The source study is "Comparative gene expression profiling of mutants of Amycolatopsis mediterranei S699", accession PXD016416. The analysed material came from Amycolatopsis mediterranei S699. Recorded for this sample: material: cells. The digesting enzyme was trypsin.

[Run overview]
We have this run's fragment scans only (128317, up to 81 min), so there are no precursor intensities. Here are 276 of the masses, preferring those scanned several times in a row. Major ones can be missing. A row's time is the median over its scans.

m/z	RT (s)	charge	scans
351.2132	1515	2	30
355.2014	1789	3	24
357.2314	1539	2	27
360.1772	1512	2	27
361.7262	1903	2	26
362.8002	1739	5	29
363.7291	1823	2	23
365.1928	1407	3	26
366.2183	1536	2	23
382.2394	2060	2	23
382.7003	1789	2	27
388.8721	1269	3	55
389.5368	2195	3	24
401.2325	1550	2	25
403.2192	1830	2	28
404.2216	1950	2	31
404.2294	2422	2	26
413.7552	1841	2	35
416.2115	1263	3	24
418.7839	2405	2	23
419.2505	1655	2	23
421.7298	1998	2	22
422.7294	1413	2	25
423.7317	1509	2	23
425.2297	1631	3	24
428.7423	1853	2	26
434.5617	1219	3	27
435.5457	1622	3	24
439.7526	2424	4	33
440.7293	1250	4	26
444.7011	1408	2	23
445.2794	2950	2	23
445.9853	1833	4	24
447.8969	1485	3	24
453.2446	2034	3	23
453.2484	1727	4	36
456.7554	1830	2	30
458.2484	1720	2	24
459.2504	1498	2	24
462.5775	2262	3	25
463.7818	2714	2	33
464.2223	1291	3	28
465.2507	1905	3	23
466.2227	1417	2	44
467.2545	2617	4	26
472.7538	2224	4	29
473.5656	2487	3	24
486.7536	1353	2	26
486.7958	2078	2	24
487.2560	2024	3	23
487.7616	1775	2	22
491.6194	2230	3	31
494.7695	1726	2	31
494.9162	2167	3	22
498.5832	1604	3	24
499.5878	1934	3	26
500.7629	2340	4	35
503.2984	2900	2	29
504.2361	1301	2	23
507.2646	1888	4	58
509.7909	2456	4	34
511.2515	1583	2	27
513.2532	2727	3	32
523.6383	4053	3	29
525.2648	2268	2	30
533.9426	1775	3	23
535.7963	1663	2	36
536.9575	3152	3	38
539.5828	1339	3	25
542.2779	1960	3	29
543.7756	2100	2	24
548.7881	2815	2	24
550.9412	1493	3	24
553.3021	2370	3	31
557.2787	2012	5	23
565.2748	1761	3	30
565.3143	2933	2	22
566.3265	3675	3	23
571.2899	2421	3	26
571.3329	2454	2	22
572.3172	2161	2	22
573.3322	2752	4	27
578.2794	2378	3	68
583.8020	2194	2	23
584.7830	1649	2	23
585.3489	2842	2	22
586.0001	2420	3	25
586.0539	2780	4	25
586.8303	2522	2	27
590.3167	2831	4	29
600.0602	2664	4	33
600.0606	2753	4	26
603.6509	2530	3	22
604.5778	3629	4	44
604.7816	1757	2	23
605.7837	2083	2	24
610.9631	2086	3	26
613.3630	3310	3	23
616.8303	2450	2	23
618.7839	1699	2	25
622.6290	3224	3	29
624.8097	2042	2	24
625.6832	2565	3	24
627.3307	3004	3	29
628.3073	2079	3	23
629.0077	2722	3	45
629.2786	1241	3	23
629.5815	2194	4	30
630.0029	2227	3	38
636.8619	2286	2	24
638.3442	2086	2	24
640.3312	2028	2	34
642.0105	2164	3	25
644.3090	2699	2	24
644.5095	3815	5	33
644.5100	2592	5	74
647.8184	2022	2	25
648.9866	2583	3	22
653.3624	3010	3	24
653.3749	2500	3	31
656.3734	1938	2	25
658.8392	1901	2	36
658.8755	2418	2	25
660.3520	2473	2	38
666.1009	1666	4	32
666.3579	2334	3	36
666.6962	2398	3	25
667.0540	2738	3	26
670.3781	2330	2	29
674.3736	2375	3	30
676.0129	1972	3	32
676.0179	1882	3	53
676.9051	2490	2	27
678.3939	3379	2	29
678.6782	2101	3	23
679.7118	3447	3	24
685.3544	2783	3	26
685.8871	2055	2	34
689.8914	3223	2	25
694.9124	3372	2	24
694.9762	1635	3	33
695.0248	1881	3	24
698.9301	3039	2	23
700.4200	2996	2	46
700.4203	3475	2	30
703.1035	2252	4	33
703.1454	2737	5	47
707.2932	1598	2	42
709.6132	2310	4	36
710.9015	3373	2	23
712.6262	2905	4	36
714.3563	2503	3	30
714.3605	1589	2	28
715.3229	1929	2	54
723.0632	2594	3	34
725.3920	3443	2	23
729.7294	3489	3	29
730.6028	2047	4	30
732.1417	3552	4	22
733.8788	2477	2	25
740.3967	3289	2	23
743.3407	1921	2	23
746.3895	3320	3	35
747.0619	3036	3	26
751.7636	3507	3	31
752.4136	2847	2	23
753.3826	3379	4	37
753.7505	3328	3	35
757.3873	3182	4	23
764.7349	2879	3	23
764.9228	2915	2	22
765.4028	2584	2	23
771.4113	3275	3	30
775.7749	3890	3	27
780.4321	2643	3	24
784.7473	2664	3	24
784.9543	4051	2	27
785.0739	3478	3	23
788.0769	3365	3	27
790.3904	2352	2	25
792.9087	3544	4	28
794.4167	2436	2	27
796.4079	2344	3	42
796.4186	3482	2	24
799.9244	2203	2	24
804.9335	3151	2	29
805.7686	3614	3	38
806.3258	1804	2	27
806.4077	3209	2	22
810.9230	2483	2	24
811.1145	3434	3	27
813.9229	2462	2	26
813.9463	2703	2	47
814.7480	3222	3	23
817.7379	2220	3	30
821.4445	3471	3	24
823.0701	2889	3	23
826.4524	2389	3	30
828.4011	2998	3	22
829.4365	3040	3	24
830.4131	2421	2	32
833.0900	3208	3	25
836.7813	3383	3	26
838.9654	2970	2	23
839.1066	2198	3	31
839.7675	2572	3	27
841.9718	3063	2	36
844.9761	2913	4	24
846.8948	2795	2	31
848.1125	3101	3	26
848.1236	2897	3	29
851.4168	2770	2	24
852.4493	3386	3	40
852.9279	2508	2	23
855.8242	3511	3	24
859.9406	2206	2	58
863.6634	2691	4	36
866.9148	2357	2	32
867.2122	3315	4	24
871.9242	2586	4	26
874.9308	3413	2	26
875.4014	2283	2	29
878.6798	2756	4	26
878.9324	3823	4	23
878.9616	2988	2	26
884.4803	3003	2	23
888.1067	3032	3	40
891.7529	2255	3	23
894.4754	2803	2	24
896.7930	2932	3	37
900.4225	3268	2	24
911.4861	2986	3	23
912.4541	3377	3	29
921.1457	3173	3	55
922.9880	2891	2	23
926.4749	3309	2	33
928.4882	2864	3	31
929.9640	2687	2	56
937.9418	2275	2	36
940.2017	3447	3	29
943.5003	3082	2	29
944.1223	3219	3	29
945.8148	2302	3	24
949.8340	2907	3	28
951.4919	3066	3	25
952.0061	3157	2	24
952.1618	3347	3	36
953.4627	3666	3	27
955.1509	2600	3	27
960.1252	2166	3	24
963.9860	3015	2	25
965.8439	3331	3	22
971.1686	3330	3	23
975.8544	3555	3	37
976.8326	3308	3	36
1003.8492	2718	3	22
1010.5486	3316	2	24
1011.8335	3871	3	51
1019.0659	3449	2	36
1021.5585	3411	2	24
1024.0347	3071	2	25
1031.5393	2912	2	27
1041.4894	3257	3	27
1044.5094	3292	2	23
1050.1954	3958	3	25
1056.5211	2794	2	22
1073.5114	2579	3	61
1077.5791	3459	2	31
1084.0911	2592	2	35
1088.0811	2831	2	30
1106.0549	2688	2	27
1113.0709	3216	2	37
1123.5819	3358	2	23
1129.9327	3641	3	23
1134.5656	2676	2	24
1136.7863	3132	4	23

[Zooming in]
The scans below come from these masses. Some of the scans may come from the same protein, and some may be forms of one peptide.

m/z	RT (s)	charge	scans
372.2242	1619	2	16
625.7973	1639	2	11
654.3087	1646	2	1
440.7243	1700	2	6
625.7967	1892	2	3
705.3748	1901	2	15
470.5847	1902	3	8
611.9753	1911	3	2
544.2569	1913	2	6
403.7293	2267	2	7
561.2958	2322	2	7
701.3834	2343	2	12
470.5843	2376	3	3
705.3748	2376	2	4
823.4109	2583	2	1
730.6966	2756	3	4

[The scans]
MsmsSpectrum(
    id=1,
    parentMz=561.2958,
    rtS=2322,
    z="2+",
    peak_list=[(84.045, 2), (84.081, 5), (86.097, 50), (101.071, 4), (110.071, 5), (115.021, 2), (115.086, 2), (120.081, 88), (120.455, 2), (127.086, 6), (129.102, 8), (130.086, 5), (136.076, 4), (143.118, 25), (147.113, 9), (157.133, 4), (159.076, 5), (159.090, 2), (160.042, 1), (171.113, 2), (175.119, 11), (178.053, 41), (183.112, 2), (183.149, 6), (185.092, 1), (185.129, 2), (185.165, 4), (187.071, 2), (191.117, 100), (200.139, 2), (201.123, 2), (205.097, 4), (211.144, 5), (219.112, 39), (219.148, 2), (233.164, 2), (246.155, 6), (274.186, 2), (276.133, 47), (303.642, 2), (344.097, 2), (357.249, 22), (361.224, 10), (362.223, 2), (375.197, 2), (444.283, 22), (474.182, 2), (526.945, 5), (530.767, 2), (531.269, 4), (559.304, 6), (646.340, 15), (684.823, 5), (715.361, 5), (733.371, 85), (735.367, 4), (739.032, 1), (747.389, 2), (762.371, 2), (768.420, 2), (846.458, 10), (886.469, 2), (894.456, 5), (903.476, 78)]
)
Peak annotations:
  147.113 y1 +K
  357.249 y3 +PI
  444.283 y4 +S
  559.304 y5 +D
  646.340 y6 +S
  733.371 y7 +S
  846.458 y8 +I
  903.476 y9 +G
  219.112 b2 +AF
  276.133 b3 +G
  129.102 y1-18
  130.086 y1-17
  715.361 y7-18
  191.117 a2
  143.118 int GI-28
  171.113 int GI
  183.112 int IS-18
  183.149 int PI-28
  185.092 int SP
  201.123 int IS
  205.097 int FG
  211.144 int PI
  84.081 imm. K-17
  86.097 imm. L/I
  120.081 imm. F
Call: AFGISSDSPIK
Confidence: 99%

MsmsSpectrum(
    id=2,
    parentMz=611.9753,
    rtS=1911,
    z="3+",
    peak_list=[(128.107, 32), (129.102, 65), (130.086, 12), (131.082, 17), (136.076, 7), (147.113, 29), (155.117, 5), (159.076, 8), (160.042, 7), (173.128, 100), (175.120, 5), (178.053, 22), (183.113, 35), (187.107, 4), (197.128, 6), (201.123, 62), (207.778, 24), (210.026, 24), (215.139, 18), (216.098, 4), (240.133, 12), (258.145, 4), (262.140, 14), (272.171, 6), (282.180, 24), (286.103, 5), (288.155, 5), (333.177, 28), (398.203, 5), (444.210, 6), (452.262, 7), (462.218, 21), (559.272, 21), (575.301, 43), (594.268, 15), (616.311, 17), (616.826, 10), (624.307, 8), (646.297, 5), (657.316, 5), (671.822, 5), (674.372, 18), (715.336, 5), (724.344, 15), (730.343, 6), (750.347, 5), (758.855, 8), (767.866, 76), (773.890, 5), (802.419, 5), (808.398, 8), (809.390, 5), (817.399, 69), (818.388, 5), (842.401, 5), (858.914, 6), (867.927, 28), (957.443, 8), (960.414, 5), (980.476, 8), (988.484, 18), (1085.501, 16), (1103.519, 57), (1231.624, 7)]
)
Peak annotations:
  147.113 y1 +K
  262.140 y2 +D
  333.177 y3 +A
  462.218 y4 +E
  575.301 y5 +L
  288.155 y5^2
  674.372 y6 +V
  988.484 y9 +GEQ
  1103.519 y10 +N(deam)
  1231.624 y11 +K
  616.311 y11^2
  724.344 y13^2 +SE
  767.866 y14^2 +S
  817.399 y15^2 +V
  867.927 y16^2 +T
  201.123 b2 +VT
  129.102 y1-18
  130.086 y1-17
  444.210 y4-18
  1085.501 y10-18
  671.822 y12-18^2
  715.336 y13-18^2
  758.855 y14-18^2
  808.398 y15-18^2
  858.914 y16-18^2
  183.113 b2-18
  282.180 b3-18
  173.128 a2
  187.107 int VS
  240.133 int EK-18
  258.145 int EK
Call: VTVSSEKN(deam)GEQVLEADK
Confidence: 99%

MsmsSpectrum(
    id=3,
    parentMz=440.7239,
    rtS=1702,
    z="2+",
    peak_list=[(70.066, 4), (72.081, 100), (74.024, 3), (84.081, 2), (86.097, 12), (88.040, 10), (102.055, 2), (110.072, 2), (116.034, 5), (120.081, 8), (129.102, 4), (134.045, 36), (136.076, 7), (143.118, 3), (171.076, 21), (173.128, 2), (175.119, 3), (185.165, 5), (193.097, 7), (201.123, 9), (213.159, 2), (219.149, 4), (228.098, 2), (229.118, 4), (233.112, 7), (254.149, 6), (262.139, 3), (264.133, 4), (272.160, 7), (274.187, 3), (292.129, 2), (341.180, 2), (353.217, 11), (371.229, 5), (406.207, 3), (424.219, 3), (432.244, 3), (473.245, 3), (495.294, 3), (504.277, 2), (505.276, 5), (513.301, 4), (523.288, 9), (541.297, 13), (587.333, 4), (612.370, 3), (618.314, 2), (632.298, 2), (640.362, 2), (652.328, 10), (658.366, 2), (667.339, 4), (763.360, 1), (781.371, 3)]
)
Peak annotations:
  262.139 y2 +DK
  432.244 y4 +GL
  652.328 y6 +GY
  781.371 y7 +E
  229.118 b2 +VE
  129.102 y1-18
  763.360 y7-18
  201.123 a2
  72.081 imm. V
  84.081 imm. K-17
  86.097 imm. L/I
  88.040 imm. D
  102.055 imm. E
  136.076 imm. Y
Call: VEGYGLDK
Confidence: 95%

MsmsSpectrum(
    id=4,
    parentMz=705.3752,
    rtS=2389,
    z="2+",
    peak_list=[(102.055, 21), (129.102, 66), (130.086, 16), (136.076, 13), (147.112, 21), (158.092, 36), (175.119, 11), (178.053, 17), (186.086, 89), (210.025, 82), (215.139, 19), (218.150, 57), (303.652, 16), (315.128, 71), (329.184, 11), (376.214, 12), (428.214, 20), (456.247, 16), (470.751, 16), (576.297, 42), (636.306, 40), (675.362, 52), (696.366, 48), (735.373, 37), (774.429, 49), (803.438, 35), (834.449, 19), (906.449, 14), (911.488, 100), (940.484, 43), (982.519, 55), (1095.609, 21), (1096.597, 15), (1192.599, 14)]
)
Peak annotations:
  147.112 y1 +K
  218.150 y2 +A
  576.297 y5 +TQE
  675.362 y6 +V
  774.429 y7 +V
  911.488 y8 +H
  456.247 y8^2
  982.519 y9 +A
  1095.609 y10 +L
  186.086 b2 +NA
  315.128 b3 +E
  428.214 b4 +L
  636.306 b6 +AH
  735.373 b7 +V
  834.449 b8 +V
  1192.599 b11 +TQE
  129.102 y1-18
  130.086 y1-17
  329.184 y3-18
  158.092 a2
  696.366 p-18^2
  102.055 imm. E
Call: NAELAHVVTQEAK
Confidence: 99%

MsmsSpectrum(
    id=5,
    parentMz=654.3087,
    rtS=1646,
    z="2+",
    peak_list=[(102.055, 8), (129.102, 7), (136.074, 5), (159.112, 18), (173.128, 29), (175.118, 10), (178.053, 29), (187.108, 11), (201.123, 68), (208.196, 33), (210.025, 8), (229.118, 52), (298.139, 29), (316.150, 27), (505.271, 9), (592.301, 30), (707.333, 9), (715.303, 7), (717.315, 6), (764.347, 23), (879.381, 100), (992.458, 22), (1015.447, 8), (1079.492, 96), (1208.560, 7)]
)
Peak annotations:
  175.118 y1 +R
  505.271 y5
  592.301 y6 +S
  764.347 y7 +D(cam)
  879.381 y8 +D
  992.458 y9 +I
  1079.492 y10 +S
  1208.560 y11 +E
  229.118 b2 +VE
  316.150 b3 +S
  298.139 b3-18
  201.123 a2
  159.112 int SV-28
  187.108 int SV
  102.055 imm. E
Call: VESIDD(cam)SGSSVR
Confidence: 55%
Alternatives: VESID(cam)DSGSSVR (20%)

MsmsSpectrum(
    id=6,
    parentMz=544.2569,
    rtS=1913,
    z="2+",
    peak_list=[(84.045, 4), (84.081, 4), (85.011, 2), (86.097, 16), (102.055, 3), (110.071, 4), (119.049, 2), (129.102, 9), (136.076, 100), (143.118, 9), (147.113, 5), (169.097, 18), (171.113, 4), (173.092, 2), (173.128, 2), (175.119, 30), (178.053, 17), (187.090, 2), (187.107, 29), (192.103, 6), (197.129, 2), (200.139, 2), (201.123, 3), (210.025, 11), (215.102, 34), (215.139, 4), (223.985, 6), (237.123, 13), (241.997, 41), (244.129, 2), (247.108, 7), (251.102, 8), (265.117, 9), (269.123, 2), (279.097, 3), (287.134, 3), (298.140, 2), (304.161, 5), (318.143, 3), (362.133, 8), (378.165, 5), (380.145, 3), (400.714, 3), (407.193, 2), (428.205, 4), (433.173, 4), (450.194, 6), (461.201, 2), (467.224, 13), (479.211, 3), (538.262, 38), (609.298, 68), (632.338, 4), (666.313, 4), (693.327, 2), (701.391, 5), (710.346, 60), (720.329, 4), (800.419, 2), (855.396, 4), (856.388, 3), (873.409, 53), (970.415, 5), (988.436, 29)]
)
Peak annotations:
  175.119 y1 +R
  304.161 y2 +E
  467.224 y3 +Y
  538.262 y4 +A
  609.298 y5 +A
  710.346 y6 +T
  873.409 y7 +Y
  988.436 y8 +D
  215.102 b2 +VD
  378.165 b3 +Y
  479.211 b4 +T
  287.134 y2-17
  450.194 y3-17
  855.396 y7-18
  856.388 y7-17
  428.205 y7-18^2
  461.201 b4-18
  187.107 a2
  173.092 int TA
  237.123 int YT-28
  244.129 int TAA
  247.108 int YT-18
  251.102 int DY-28
  265.117 int YT
  279.097 int DY
  362.133 int DYT-18
  380.145 int DYT
  407.193 int YTAA
  84.045 imm. E-18
  102.055 imm. E
  136.076 imm. Y
Call: VDYTAAYER
Confidence: 99%

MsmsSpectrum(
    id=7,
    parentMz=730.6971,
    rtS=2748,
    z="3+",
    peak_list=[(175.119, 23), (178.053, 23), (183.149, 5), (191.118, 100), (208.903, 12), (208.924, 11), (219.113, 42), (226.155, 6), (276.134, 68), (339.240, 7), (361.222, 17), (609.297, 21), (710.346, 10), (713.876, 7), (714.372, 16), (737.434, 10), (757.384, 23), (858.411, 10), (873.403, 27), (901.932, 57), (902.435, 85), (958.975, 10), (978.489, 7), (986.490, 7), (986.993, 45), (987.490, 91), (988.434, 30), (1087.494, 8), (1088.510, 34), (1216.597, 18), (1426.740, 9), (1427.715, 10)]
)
Relative to scan 6, the neutral mass is about 1102.57 Da heavier. The peaks in common include scan 6's y1, y5, y6, y7 and y8.
Peak annotations:
  175.119 y1 +R
  609.297 y5
  710.346 y6 +T
  873.403 y7 +Y
  988.434 y8 +D
  1087.494 y9 +V
  986.490 y18^2
  219.113 b2 +AF
  276.134 b3 +G
  191.118 a2
  339.240 int PIK
Call: AFGISSDSPIKVDYTAAYER
Confidence: 90%

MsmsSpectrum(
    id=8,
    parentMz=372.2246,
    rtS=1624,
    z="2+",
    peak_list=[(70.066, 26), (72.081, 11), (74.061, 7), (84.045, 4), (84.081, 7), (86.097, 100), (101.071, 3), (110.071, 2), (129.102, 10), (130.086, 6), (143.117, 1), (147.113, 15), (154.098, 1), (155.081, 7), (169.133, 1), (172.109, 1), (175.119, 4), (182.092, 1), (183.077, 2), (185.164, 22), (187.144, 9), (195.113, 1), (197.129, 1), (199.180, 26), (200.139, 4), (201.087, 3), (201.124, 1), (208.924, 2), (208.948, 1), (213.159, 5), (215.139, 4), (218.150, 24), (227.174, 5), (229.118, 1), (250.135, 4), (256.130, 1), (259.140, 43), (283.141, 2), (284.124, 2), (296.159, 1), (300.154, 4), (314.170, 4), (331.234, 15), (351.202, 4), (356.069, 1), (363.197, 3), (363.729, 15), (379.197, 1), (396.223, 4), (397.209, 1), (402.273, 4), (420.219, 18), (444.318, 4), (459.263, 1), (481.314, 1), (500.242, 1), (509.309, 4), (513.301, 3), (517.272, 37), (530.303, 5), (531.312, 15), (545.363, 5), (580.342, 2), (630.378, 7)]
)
Peak annotations:
  175.119 y1 +R
  363.197 y3 +TS
  420.219 y4 +G
  517.272 y5 +P
  259.140 y5^2
  227.174 b2 +LL
  500.242 y5-17
  250.135 y5-18^2
  199.180 a2
  155.081 int PG
  256.130 int PGT
  70.066 imm. P
  74.061 imm. T
  86.097 imm. L/I
Call: LLPGTSR
Confidence: 75%
Apparently also in the isolation window: IVEAIAK, 2+, precursor 372.24. Ions: y1 147.113, b2 213.159, y2 218.150, y3 331.234, y4 402.273, y5 531.312, y6 630.378

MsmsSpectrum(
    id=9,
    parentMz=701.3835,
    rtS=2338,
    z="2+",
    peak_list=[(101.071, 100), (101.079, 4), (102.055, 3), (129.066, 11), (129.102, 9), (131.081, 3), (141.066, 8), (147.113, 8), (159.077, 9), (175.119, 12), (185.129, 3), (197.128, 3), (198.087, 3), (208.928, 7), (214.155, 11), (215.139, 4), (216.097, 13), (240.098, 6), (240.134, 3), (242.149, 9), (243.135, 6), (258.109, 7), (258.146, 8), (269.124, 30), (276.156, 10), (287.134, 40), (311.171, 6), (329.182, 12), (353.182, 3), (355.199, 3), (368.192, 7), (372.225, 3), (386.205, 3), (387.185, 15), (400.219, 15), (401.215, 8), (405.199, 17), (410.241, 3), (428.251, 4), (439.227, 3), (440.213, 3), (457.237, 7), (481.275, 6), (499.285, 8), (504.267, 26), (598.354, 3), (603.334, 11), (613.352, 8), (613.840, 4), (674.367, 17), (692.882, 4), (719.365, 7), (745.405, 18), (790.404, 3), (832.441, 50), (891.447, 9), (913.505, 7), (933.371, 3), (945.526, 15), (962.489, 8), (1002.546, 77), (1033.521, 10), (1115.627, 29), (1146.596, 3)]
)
Peak annotations:
  147.113 y1 +K
  276.156 y2 +E
  405.199 y3 +E
  504.267 y4 +V
  603.334 y5 +V
  674.367 y6 +A
  745.405 y7 +A
  832.441 y8 +S
  945.526 y9 +L
  1002.546 y10 +G
  1115.627 y11 +L
  159.077 b2 +AS
  287.134 b3 +Q
  400.219 b4 +L
  457.237 b5 +G
  129.102 y1-18
  258.146 y2-18
  387.185 y3-18
  613.352 y12-18^2
  613.840 y12-17^2
  141.066 b2-18
  269.124 b3-18
  439.227 b5-18
  440.213 b5-17
  131.081 a2
  372.225 a4
  198.087 int SQ-18
  214.155 int QL-28
  216.097 int SQ
  242.149 int QL
  311.171 int SQL-18
  329.182 int SQL
  386.205 int SQLG
  101.071 imm. Q
  102.055 imm. E
Call: ASQLGLSAAVVEEK
Confidence: 99%

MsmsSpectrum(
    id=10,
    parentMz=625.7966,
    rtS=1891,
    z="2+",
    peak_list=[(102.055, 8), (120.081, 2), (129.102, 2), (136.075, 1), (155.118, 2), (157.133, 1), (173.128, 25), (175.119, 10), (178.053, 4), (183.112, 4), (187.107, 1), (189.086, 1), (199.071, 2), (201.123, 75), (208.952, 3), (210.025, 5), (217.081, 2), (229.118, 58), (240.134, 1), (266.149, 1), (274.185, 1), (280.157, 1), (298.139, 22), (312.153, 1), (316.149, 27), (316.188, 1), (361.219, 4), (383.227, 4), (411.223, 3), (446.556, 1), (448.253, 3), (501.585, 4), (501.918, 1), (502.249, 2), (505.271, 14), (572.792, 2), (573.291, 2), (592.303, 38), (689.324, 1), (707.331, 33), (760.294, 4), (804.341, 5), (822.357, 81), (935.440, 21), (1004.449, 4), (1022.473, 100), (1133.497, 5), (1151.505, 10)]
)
Peak annotations:
  175.119 y1 +R
  274.185 y2 +V
  361.219 y3 +S
  448.253 y4 +S
  505.271 y5 +G
  592.303 y6 +S
  707.331 y7 +D
  822.357 y8 +D
  935.440 y9 +I
  1022.473 y10 +S
  1151.505 y11 +E
  229.118 b2 +VE
  316.149 b3 +S
  689.324 y7-18
  804.341 y8-18
  1133.497 y11-18
  298.139 b3-18
  411.223 b4-18
  201.123 a2
  187.107 int SV
  189.086 int ES-28
  199.071 int ES-18
  217.081 int ES
  102.055 imm. E
Call: VESIDDSGSSVR
Confidence: 99%

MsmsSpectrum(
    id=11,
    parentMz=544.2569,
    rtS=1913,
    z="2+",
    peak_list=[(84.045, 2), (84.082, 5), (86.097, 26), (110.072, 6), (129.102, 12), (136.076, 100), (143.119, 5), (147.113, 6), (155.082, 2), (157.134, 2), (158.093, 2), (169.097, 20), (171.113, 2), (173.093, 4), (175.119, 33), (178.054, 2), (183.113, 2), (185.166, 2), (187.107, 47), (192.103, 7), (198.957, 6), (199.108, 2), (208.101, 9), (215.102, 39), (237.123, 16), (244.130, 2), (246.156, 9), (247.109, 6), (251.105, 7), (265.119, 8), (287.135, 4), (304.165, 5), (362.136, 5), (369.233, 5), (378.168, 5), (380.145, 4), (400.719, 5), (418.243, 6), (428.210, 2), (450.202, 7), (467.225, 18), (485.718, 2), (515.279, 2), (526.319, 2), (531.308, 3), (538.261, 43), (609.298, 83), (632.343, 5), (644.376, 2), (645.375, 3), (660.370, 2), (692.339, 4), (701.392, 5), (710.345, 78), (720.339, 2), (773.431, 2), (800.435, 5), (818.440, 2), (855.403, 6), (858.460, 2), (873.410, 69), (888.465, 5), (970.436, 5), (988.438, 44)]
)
The same precursor as scan 6 and at about the same time. Recurring here: scan 6's y1, y2, y3, y4, y5, y6, y7 and y8.
Peak annotations:
  175.119 y1 +R
  304.165 y2 +E
  467.225 y3 +Y
  538.261 y4 +A
  609.298 y5 +A
  710.345 y6 +T
  873.410 y7 +Y
  988.438 y8 +D
  215.102 b2 +VD
  378.168 b3 +Y
  158.093 y1-17
  287.135 y2-17
  450.202 y3-17
  692.339 y6-18
  855.403 y7-18
  485.718 y8-18^2
  187.107 a2
  155.082 int TA-18
  173.093 int TA
  237.123 int YT-28
  244.130 int TAA
  247.109 int YT-18
  265.119 int YT
  362.136 int DYT-18
  380.145 int DYT
  84.045 imm. E-18
  136.076 imm. Y
Call: VDYTAAYER
Confidence: 99%

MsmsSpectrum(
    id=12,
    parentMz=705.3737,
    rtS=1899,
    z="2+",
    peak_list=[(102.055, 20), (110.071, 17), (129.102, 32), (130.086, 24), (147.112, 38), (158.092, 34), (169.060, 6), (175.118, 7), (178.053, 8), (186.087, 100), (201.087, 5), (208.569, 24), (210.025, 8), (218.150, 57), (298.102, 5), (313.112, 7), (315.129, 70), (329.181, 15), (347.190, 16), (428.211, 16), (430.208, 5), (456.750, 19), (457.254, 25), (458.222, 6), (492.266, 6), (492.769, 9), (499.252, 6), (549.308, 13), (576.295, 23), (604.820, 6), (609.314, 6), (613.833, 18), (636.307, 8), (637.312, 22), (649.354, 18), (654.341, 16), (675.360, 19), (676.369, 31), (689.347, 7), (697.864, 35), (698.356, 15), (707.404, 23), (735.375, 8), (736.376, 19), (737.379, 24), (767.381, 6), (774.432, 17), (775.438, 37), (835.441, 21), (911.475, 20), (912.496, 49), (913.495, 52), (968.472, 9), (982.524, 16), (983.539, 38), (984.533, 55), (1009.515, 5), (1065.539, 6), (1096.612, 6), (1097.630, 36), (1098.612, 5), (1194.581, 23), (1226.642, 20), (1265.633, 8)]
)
Same precursor as scan 4, but 8 min earlier. Shared peaks include scan 4's b6, b7, y1, y2, y5, y6, y7 and y9.
Peak annotations:
  147.112 y1 +K
  218.150 y2 +A
  347.190 y3 +E
  576.295 y5 +TQ
  675.360 y6 +V
  774.432 y7 +V
  982.524 y9 +AH
  186.087 b2 +NA
  315.129 b3 +E
  428.211 b4 +L
  499.252 b5 +A
  636.307 b6 +H
  735.375 b7 +V
  129.102 y1-18
  130.086 y1-17
  329.181 y3-18
  458.222 y4-17
  169.060 b2-17
  298.102 b3-17
  158.092 a2
  102.055 imm. E
  110.071 imm. H
Call: NAELAHVVTQEAK
Confidence: 99%

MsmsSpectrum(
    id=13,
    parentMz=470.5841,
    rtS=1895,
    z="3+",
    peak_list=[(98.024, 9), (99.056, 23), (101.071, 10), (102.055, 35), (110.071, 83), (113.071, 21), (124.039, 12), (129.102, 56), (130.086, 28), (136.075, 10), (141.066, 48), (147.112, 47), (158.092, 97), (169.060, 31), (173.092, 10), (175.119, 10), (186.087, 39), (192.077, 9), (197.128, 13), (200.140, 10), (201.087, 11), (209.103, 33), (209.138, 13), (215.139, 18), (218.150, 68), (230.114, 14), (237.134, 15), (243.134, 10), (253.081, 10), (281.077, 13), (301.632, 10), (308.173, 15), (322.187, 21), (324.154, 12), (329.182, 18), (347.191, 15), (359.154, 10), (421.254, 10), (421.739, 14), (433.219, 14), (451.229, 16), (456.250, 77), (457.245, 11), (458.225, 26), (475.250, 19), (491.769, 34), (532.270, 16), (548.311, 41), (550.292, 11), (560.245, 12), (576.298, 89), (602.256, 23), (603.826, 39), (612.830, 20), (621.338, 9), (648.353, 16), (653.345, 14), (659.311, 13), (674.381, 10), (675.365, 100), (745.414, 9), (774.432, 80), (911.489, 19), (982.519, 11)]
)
The same neutral mass as scan 12, at another charge and at about the same time. Shared peaks include scan 12's b2, y1, y2, y3, y5, y6 and y7.
Peak annotations:
  147.112 y1 +K
  218.150 y2 +A
  347.191 y3 +E
  475.250 y4 +Q
  576.298 y5 +T
  675.365 y6 +V
  774.432 y7 +V
  911.489 y8 +H
  456.250 y8^2
  491.769 y9^2 +A
  548.311 y10^2 +L
  612.830 y11^2 +E
  648.353 y12^2 +A
  186.087 b2 +NA
  129.102 y1-18
  130.086 y1-17
  200.140 y2-18
  329.182 y3-18
  457.245 y4-18
  458.225 y4-17
  603.826 y11-18^2
  169.060 b2-17
  158.092 a2
  173.092 int AE-28
  201.087 int AE
  209.103 int AH
  209.138 int HV-28
  215.139 int EL-28
  230.114 int TQ
  237.134 int HV
  243.134 int EL
  308.173 int AHV
  322.187 int LAH
  359.154 int TQE
  421.254 int LAHV
  451.229 int ELAH
  101.071 imm. Q
  102.055 imm. E
  110.071 imm. H
Call: NAELAHVVTQEAK
Confidence: 99%

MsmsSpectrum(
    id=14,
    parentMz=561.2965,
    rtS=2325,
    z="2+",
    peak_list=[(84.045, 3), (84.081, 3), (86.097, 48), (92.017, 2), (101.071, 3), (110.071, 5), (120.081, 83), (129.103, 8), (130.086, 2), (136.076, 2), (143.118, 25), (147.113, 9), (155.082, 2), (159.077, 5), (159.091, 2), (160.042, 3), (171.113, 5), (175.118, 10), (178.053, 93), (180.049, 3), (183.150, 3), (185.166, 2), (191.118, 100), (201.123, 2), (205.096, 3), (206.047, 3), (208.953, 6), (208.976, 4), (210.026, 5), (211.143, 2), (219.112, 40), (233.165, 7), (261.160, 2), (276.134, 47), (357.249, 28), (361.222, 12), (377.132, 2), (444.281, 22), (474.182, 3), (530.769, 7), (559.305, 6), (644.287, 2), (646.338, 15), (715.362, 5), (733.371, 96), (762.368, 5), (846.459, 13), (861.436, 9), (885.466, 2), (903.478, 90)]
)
Same precursor as scan 1 and at about the same time. The peaks in common include scan 1's y1, y3, y4, y5, y6, y7, y8 and y9.
Peak annotations:
  147.113 y1 +K
  357.249 y3 +PI
  444.281 y4 +S
  559.305 y5 +D
  646.338 y6 +S
  733.371 y7 +S
  846.459 y8 +I
  903.478 y9 +G
  219.112 b2 +AF
  276.134 b3 +G
  129.103 y1-18
  130.086 y1-17
  715.362 y7-18
  885.466 y9-18
  191.118 a2
  143.118 int GI-28
  171.113 int GI
  183.150 int PI-28
  201.123 int IS
  205.096 int FG
  211.143 int PI
  377.132 int SSDS
  84.081 imm. K-17
  86.097 imm. L/I
  120.081 imm. F
Call: AFGISSDSPIK
Confidence: 99%

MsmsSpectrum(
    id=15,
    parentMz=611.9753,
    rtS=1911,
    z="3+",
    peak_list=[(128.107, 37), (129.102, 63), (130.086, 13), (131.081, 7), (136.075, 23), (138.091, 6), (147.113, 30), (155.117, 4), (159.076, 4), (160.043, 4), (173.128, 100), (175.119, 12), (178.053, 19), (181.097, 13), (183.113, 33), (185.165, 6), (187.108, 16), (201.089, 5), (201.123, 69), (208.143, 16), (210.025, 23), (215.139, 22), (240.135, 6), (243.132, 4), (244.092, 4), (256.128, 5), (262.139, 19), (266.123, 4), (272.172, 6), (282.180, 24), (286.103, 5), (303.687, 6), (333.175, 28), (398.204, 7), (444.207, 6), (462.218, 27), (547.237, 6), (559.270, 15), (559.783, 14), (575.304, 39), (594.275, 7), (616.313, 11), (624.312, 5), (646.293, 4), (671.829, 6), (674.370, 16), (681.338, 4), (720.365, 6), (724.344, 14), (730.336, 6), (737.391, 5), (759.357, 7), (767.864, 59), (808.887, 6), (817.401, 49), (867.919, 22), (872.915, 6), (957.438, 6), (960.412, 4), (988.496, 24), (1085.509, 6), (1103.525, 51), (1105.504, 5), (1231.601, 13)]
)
Same precursor as scan 2 and at about the same time. The peaks in common include that scan's y9, y10, y11, y11^2, y13^2, y14^2, y15^2 and y16^2.
Peak annotations:
  147.113 y1 +K
  262.139 y2 +D
  333.175 y3 +A
  462.218 y4 +E
  575.304 y5 +L
  674.370 y6 +V
  988.496 y9 +GEQ
  1103.525 y10 +N(deam)
  1231.601 y11 +K
  616.313 y11^2
  724.344 y13^2 +SE
  767.864 y14^2 +S
  817.401 y15^2 +V
  867.919 y16^2 +T
  201.123 b2 +VT
  129.102 y1-18
  130.086 y1-17
  444.207 y4-18
  1085.509 y10-18
  671.829 y12-18^2
  759.357 y14-17^2
  808.887 y15-17^2
  183.113 b2-18
  282.180 b3-18
  173.128 a2
  187.108 int VS
  215.139 int LE-28
  243.132 int LE
Call: VTVSSEKN(deam)GEQVLEADK
Confidence: 99%

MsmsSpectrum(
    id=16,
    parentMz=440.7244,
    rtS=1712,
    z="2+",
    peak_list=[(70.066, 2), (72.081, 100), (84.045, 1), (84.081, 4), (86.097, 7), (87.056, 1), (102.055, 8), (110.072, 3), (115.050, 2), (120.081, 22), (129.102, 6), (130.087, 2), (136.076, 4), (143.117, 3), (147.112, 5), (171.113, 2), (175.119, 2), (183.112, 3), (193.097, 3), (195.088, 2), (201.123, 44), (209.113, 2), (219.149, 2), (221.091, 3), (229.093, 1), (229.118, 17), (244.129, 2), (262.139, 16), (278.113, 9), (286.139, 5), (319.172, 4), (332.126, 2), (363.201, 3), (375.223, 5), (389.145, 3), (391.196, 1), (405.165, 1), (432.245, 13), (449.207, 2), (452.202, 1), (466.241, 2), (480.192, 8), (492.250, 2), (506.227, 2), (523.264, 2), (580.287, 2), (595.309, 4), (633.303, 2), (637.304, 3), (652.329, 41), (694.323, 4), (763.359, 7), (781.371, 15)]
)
The same precursor as scan 3 and at about the same time. The peaks in common include that scan's b2, y2, y4, y6 and y7.
Peak annotations:
  147.112 y1 +K
  262.139 y2 +D
  375.223 y3 +L
  432.245 y4 +G
  595.309 y5 +Y
  652.329 y6 +G
  781.371 y7 +E
  229.118 b2 +VE
  286.139 b3 +G
  449.207 b4 +Y
  506.227 b5 +G
  129.102 y1-18
  130.087 y1-17
  244.129 y2-18
  763.359 y7-18
  201.123 a2
  143.117 int GL-28
  171.113 int GL
  193.097 int GY-28
  221.091 int GY
  278.113 int GYG
  391.196 int GYGL
  72.081 imm. V
  84.045 imm. E-18
  84.081 imm. K-17
  86.097 imm. L/I
  102.055 imm. E
  136.076 imm. Y
Call: VEGYGLDK
Confidence: 99%
Apparently also in the isolation window: HGGGGGGFGGGGFGSR, 3+, precursor 440.87. Ions: y1 175.119, b2 195.088, y3 319.172, y4 466.241, b7 480.192, y5 523.264, y7 637.304, y8 694.323

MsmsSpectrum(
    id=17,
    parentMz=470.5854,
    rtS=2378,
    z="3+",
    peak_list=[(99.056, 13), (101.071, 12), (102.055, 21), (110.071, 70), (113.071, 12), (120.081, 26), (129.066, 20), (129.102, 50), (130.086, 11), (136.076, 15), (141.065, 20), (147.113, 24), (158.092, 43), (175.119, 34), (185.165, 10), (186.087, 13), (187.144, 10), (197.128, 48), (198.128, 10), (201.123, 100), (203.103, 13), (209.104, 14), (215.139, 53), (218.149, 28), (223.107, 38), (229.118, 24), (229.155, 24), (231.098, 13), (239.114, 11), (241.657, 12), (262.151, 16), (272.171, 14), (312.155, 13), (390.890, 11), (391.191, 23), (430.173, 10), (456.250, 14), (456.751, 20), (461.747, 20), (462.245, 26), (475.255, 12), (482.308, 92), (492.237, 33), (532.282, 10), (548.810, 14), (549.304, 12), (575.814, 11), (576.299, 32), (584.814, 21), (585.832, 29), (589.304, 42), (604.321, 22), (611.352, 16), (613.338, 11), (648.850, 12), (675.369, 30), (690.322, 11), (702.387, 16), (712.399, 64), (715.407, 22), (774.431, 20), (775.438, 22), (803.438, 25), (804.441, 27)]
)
The same neutral mass as scan 4, at another charge and at about the same time. The peaks in common include that scan's b2, y1, y2, y5, y6, y7 and y8^2.
Peak annotations:
  147.113 y1 +K
  218.149 y2 +A
  475.255 y4 +QE
  576.299 y5 +T
  675.369 y6 +V
  774.431 y7 +V
  456.250 y8^2 +H
  186.087 b2 +NA
  532.282 b10^2
  129.102 y1-18
  130.086 y1-17
  201.123 y2-17
  604.321 y11-17^2
  158.092 a2
  101.071 imm. Q
  102.055 imm. E
  110.071 imm. H
Call: NAELAHVVTQEAK
Confidence: 99%

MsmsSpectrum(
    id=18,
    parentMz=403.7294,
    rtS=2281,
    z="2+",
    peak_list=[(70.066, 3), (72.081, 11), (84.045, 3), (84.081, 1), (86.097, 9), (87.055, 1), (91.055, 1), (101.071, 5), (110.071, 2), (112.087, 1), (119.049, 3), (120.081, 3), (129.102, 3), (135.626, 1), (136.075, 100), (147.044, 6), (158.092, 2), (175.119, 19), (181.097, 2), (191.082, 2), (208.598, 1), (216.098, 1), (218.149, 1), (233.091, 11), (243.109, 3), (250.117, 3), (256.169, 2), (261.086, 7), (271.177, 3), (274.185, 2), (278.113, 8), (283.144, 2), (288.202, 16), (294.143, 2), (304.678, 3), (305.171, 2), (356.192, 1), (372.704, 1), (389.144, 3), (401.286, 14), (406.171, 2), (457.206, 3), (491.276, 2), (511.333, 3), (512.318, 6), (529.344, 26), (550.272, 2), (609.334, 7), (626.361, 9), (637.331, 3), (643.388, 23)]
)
Peak annotations: nothing assigned
Call: unidentified

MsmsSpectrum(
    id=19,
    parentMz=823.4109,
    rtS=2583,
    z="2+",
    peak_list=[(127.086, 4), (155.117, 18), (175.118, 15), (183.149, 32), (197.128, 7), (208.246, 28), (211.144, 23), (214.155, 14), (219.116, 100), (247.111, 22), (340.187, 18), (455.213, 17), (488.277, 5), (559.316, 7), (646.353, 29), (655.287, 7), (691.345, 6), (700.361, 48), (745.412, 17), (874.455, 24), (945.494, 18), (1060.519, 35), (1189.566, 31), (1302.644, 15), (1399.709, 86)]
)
Peak annotations:
  175.118 y1 +R
  488.277 y4 +ELA
  559.316 y5 +A
  646.353 y6 +S
  745.412 y7 +V
  874.455 y8 +E
  945.494 y9 +A
  1060.519 y10 +D
  1189.566 y11 +E
  1302.644 y12 +L
  1399.709 y13 +P
  700.361 y13^2
  247.111 b2 +M(ox)V
  691.345 y13-18^2
  219.116 a2
  183.149 int PL-28
  197.128 int VP
  211.144 int PL
  340.187 int PLE
  455.213 int PLED
  655.287 int PLEDAE
Call: M(ox)VPLEDAEVSAELAR
Confidence: 99%

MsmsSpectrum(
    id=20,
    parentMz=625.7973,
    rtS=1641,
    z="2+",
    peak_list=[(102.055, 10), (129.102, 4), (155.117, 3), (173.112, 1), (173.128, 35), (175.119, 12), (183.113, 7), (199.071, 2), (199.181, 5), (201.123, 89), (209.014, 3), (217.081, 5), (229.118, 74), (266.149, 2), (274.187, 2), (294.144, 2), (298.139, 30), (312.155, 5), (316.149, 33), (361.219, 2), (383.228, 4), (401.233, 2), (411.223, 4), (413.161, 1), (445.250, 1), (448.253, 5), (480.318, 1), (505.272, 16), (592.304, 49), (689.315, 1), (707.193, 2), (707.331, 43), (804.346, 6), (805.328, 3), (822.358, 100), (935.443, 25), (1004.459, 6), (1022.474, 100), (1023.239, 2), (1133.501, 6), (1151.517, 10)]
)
The same precursor as scan 10, but 4 min earlier. Shared peaks include scan 10's y4, y5, y6, y7, y8, y9, y10 and y11.
Peak annotations:
  175.119 y1 +R
  274.187 y2 +V
  361.219 y3 +S
  448.253 y4 +S
  505.272 y5 +G
  592.304 y6 +S
  707.331 y7 +D
  822.358 y8 +D
  935.443 y9 +I
  1022.474 y10 +S
  1151.517 y11 +E
  229.118 b2 +VE
  316.149 b3 +S
  689.315 y7-18
  804.346 y8-18
  805.328 y8-17
  1004.459 y10-18
  1133.501 y11-18
  298.139 b3-18
  411.223 b4-18
  201.123 a2
  199.071 int ES-18
  217.081 int ES
  102.055 imm. E
Call: VESIDDSGSSVR
Confidence: 99%

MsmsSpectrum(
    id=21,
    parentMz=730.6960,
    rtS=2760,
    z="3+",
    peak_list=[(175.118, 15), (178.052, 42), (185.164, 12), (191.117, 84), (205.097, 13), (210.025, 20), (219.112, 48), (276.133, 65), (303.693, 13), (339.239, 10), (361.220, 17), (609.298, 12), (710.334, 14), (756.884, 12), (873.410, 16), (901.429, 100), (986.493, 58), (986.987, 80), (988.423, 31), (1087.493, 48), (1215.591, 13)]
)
Same precursor as scan 7 and at about the same time. The peaks in common include that scan's b3, y1, y5, y6, y7, y8, y9 and y18^2.
Peak annotations:
  175.118 y1 +R
  609.298 y5
  710.334 y6 +T
  873.410 y7 +Y
  988.423 y8 +D
  1087.493 y9 +V
  1215.591 y10 +K
  756.884 y13^2 +SPI
  901.429 y16^2 +SSD
  986.493 y18^2 +GI
  219.112 b2 +AF
  276.133 b3 +G
  191.117 a2
  205.097 int FG
  339.239 int PIK
  986.987 y18^2 M+1
Call: AFGISSDSPIKVDYTAAYER
Confidence: 99%

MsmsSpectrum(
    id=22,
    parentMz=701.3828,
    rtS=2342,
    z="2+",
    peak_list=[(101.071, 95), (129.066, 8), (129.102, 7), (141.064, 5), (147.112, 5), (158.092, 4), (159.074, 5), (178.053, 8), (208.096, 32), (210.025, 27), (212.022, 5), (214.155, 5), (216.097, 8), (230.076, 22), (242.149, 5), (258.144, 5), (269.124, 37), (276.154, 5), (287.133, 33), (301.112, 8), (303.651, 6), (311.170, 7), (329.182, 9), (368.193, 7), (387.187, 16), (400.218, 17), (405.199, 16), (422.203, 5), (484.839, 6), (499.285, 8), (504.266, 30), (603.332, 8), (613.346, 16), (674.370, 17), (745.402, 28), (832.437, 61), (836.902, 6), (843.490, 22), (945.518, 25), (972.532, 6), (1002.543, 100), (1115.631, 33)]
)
Same precursor as scan 9 and at about the same time. Shared peaks include scan 9's y4, y5, y6, y7, y8, y9, y10 and y11.
Peak annotations:
  147.112 y1 +K
  276.154 y2 +E
  405.199 y3 +E
  504.266 y4 +V
  603.332 y5 +V
  674.370 y6 +A
  745.402 y7 +A
  832.437 y8 +S
  945.518 y9 +L
  1002.543 y10 +G
  1115.631 y11 +L
  159.074 b2 +AS
  287.133 b3 +Q
  400.218 b4 +L
  129.102 y1-18
  258.144 y2-18
  387.187 y3-18
  613.346 y12-18^2
  141.064 b2-18
  269.124 b3-18
  214.155 int QL-28
  216.097 int SQ
  242.149 int QL
  311.170 int SQL-18
  329.182 int SQL
  101.071 imm. Q
Call: ASQLGLSAAVVEEK
Confidence: 99%

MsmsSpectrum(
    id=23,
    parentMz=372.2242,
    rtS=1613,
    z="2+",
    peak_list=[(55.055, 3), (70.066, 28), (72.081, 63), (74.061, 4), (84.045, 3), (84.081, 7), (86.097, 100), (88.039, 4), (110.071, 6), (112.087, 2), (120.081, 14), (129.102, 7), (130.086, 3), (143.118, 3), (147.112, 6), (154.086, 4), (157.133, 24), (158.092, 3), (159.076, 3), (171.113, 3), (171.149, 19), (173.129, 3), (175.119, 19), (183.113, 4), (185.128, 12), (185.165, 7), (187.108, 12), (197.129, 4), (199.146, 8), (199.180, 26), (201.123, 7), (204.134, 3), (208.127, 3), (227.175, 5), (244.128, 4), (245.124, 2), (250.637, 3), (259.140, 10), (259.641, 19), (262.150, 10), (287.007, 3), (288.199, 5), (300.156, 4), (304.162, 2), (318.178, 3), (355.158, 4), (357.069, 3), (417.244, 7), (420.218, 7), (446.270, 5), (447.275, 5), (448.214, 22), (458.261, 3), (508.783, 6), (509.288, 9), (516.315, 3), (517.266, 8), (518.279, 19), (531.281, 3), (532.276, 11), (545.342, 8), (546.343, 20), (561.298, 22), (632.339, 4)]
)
Peak annotations:
  175.119 y1 +R
  262.150 y2 +S
  420.218 y4 +GT
  259.140 y5^2 +P
  227.175 b2 +LL
  158.092 y1-17
  245.124 y2-17
  199.180 a2
  70.066 imm. P
  74.061 imm. T
  86.097 imm. L/I
  112.087 imm. R-17
Call: LLPGTSR
Confidence: 85%

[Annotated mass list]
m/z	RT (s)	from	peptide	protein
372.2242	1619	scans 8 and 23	LLPGTSR	Dihydrolipoyl dehydrogenase (A0A9R0P3G0)
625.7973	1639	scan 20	VESIDDSGSSVR	Dihydrolipoyl dehydrogenase (A0A9R0P3G0)
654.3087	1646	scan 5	VESIDD(cam)SGSSVR (uncertain)	Dihydrolipoyl dehydrogenase (A0A9R0P3G0), if the peptide is right
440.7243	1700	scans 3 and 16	VEGYGLDK	Dihydrolipoyl dehydrogenase (A0A9R0P3G0)
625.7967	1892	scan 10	VESIDDSGSSVR	Dihydrolipoyl dehydrogenase (A0A9R0P3G0)
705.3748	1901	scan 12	NAELAHVVTQEAK	Dihydrolipoyl dehydrogenase (A0A9R0P3G0)
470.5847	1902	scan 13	NAELAHVVTQEAK	Dihydrolipoyl dehydrogenase (A0A9R0P3G0)
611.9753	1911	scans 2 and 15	VTVSSEKN(deam)GEQVLEADK	Dihydrolipoyl dehydrogenase (A0A9R0P3G0)
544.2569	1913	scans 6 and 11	VDYTAAYER	Dihydrolipoyl dehydrogenase (A0A9R0P3G0)
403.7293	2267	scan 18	no label	-
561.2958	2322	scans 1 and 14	AFGISSDSPIK	Dihydrolipoyl dehydrogenase (A0A9R0P3G0)
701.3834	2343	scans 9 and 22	ASQLGLSAAVVEEK	Dihydrolipoyl dehydrogenase (A0A9R0P3G0)
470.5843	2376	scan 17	NAELAHVVTQEAK	Dihydrolipoyl dehydrogenase (A0A9R0P3G0)
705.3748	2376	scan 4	NAELAHVVTQEAK	Dihydrolipoyl dehydrogenase (A0A9R0P3G0)
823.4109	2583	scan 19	M(ox)VPLEDAEVSAELAR	Dihydrolipoyl dehydrogenase (A0A9R0P3G0)
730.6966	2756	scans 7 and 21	AFGISSDSPIKVDYTAAYER	Dihydrolipoyl dehydrogenase (A0A9R0P3G0)

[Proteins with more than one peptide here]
- Scans 1, 2, 3, 4, 6, 7, 9, 10, 11, 12, 13, 14, 15, 16, 17, 19, 20, 21, 22 and 23: 10 peptides of Dihydrolipoyl dehydrogenase (RAM_35575, A0A9R0P3G0). These scans cover residues 10-23, 43-75, 133-139, 191-205, 220-248 and 259-266 of its 449 residues. Scans 5 and 8 may belong here too.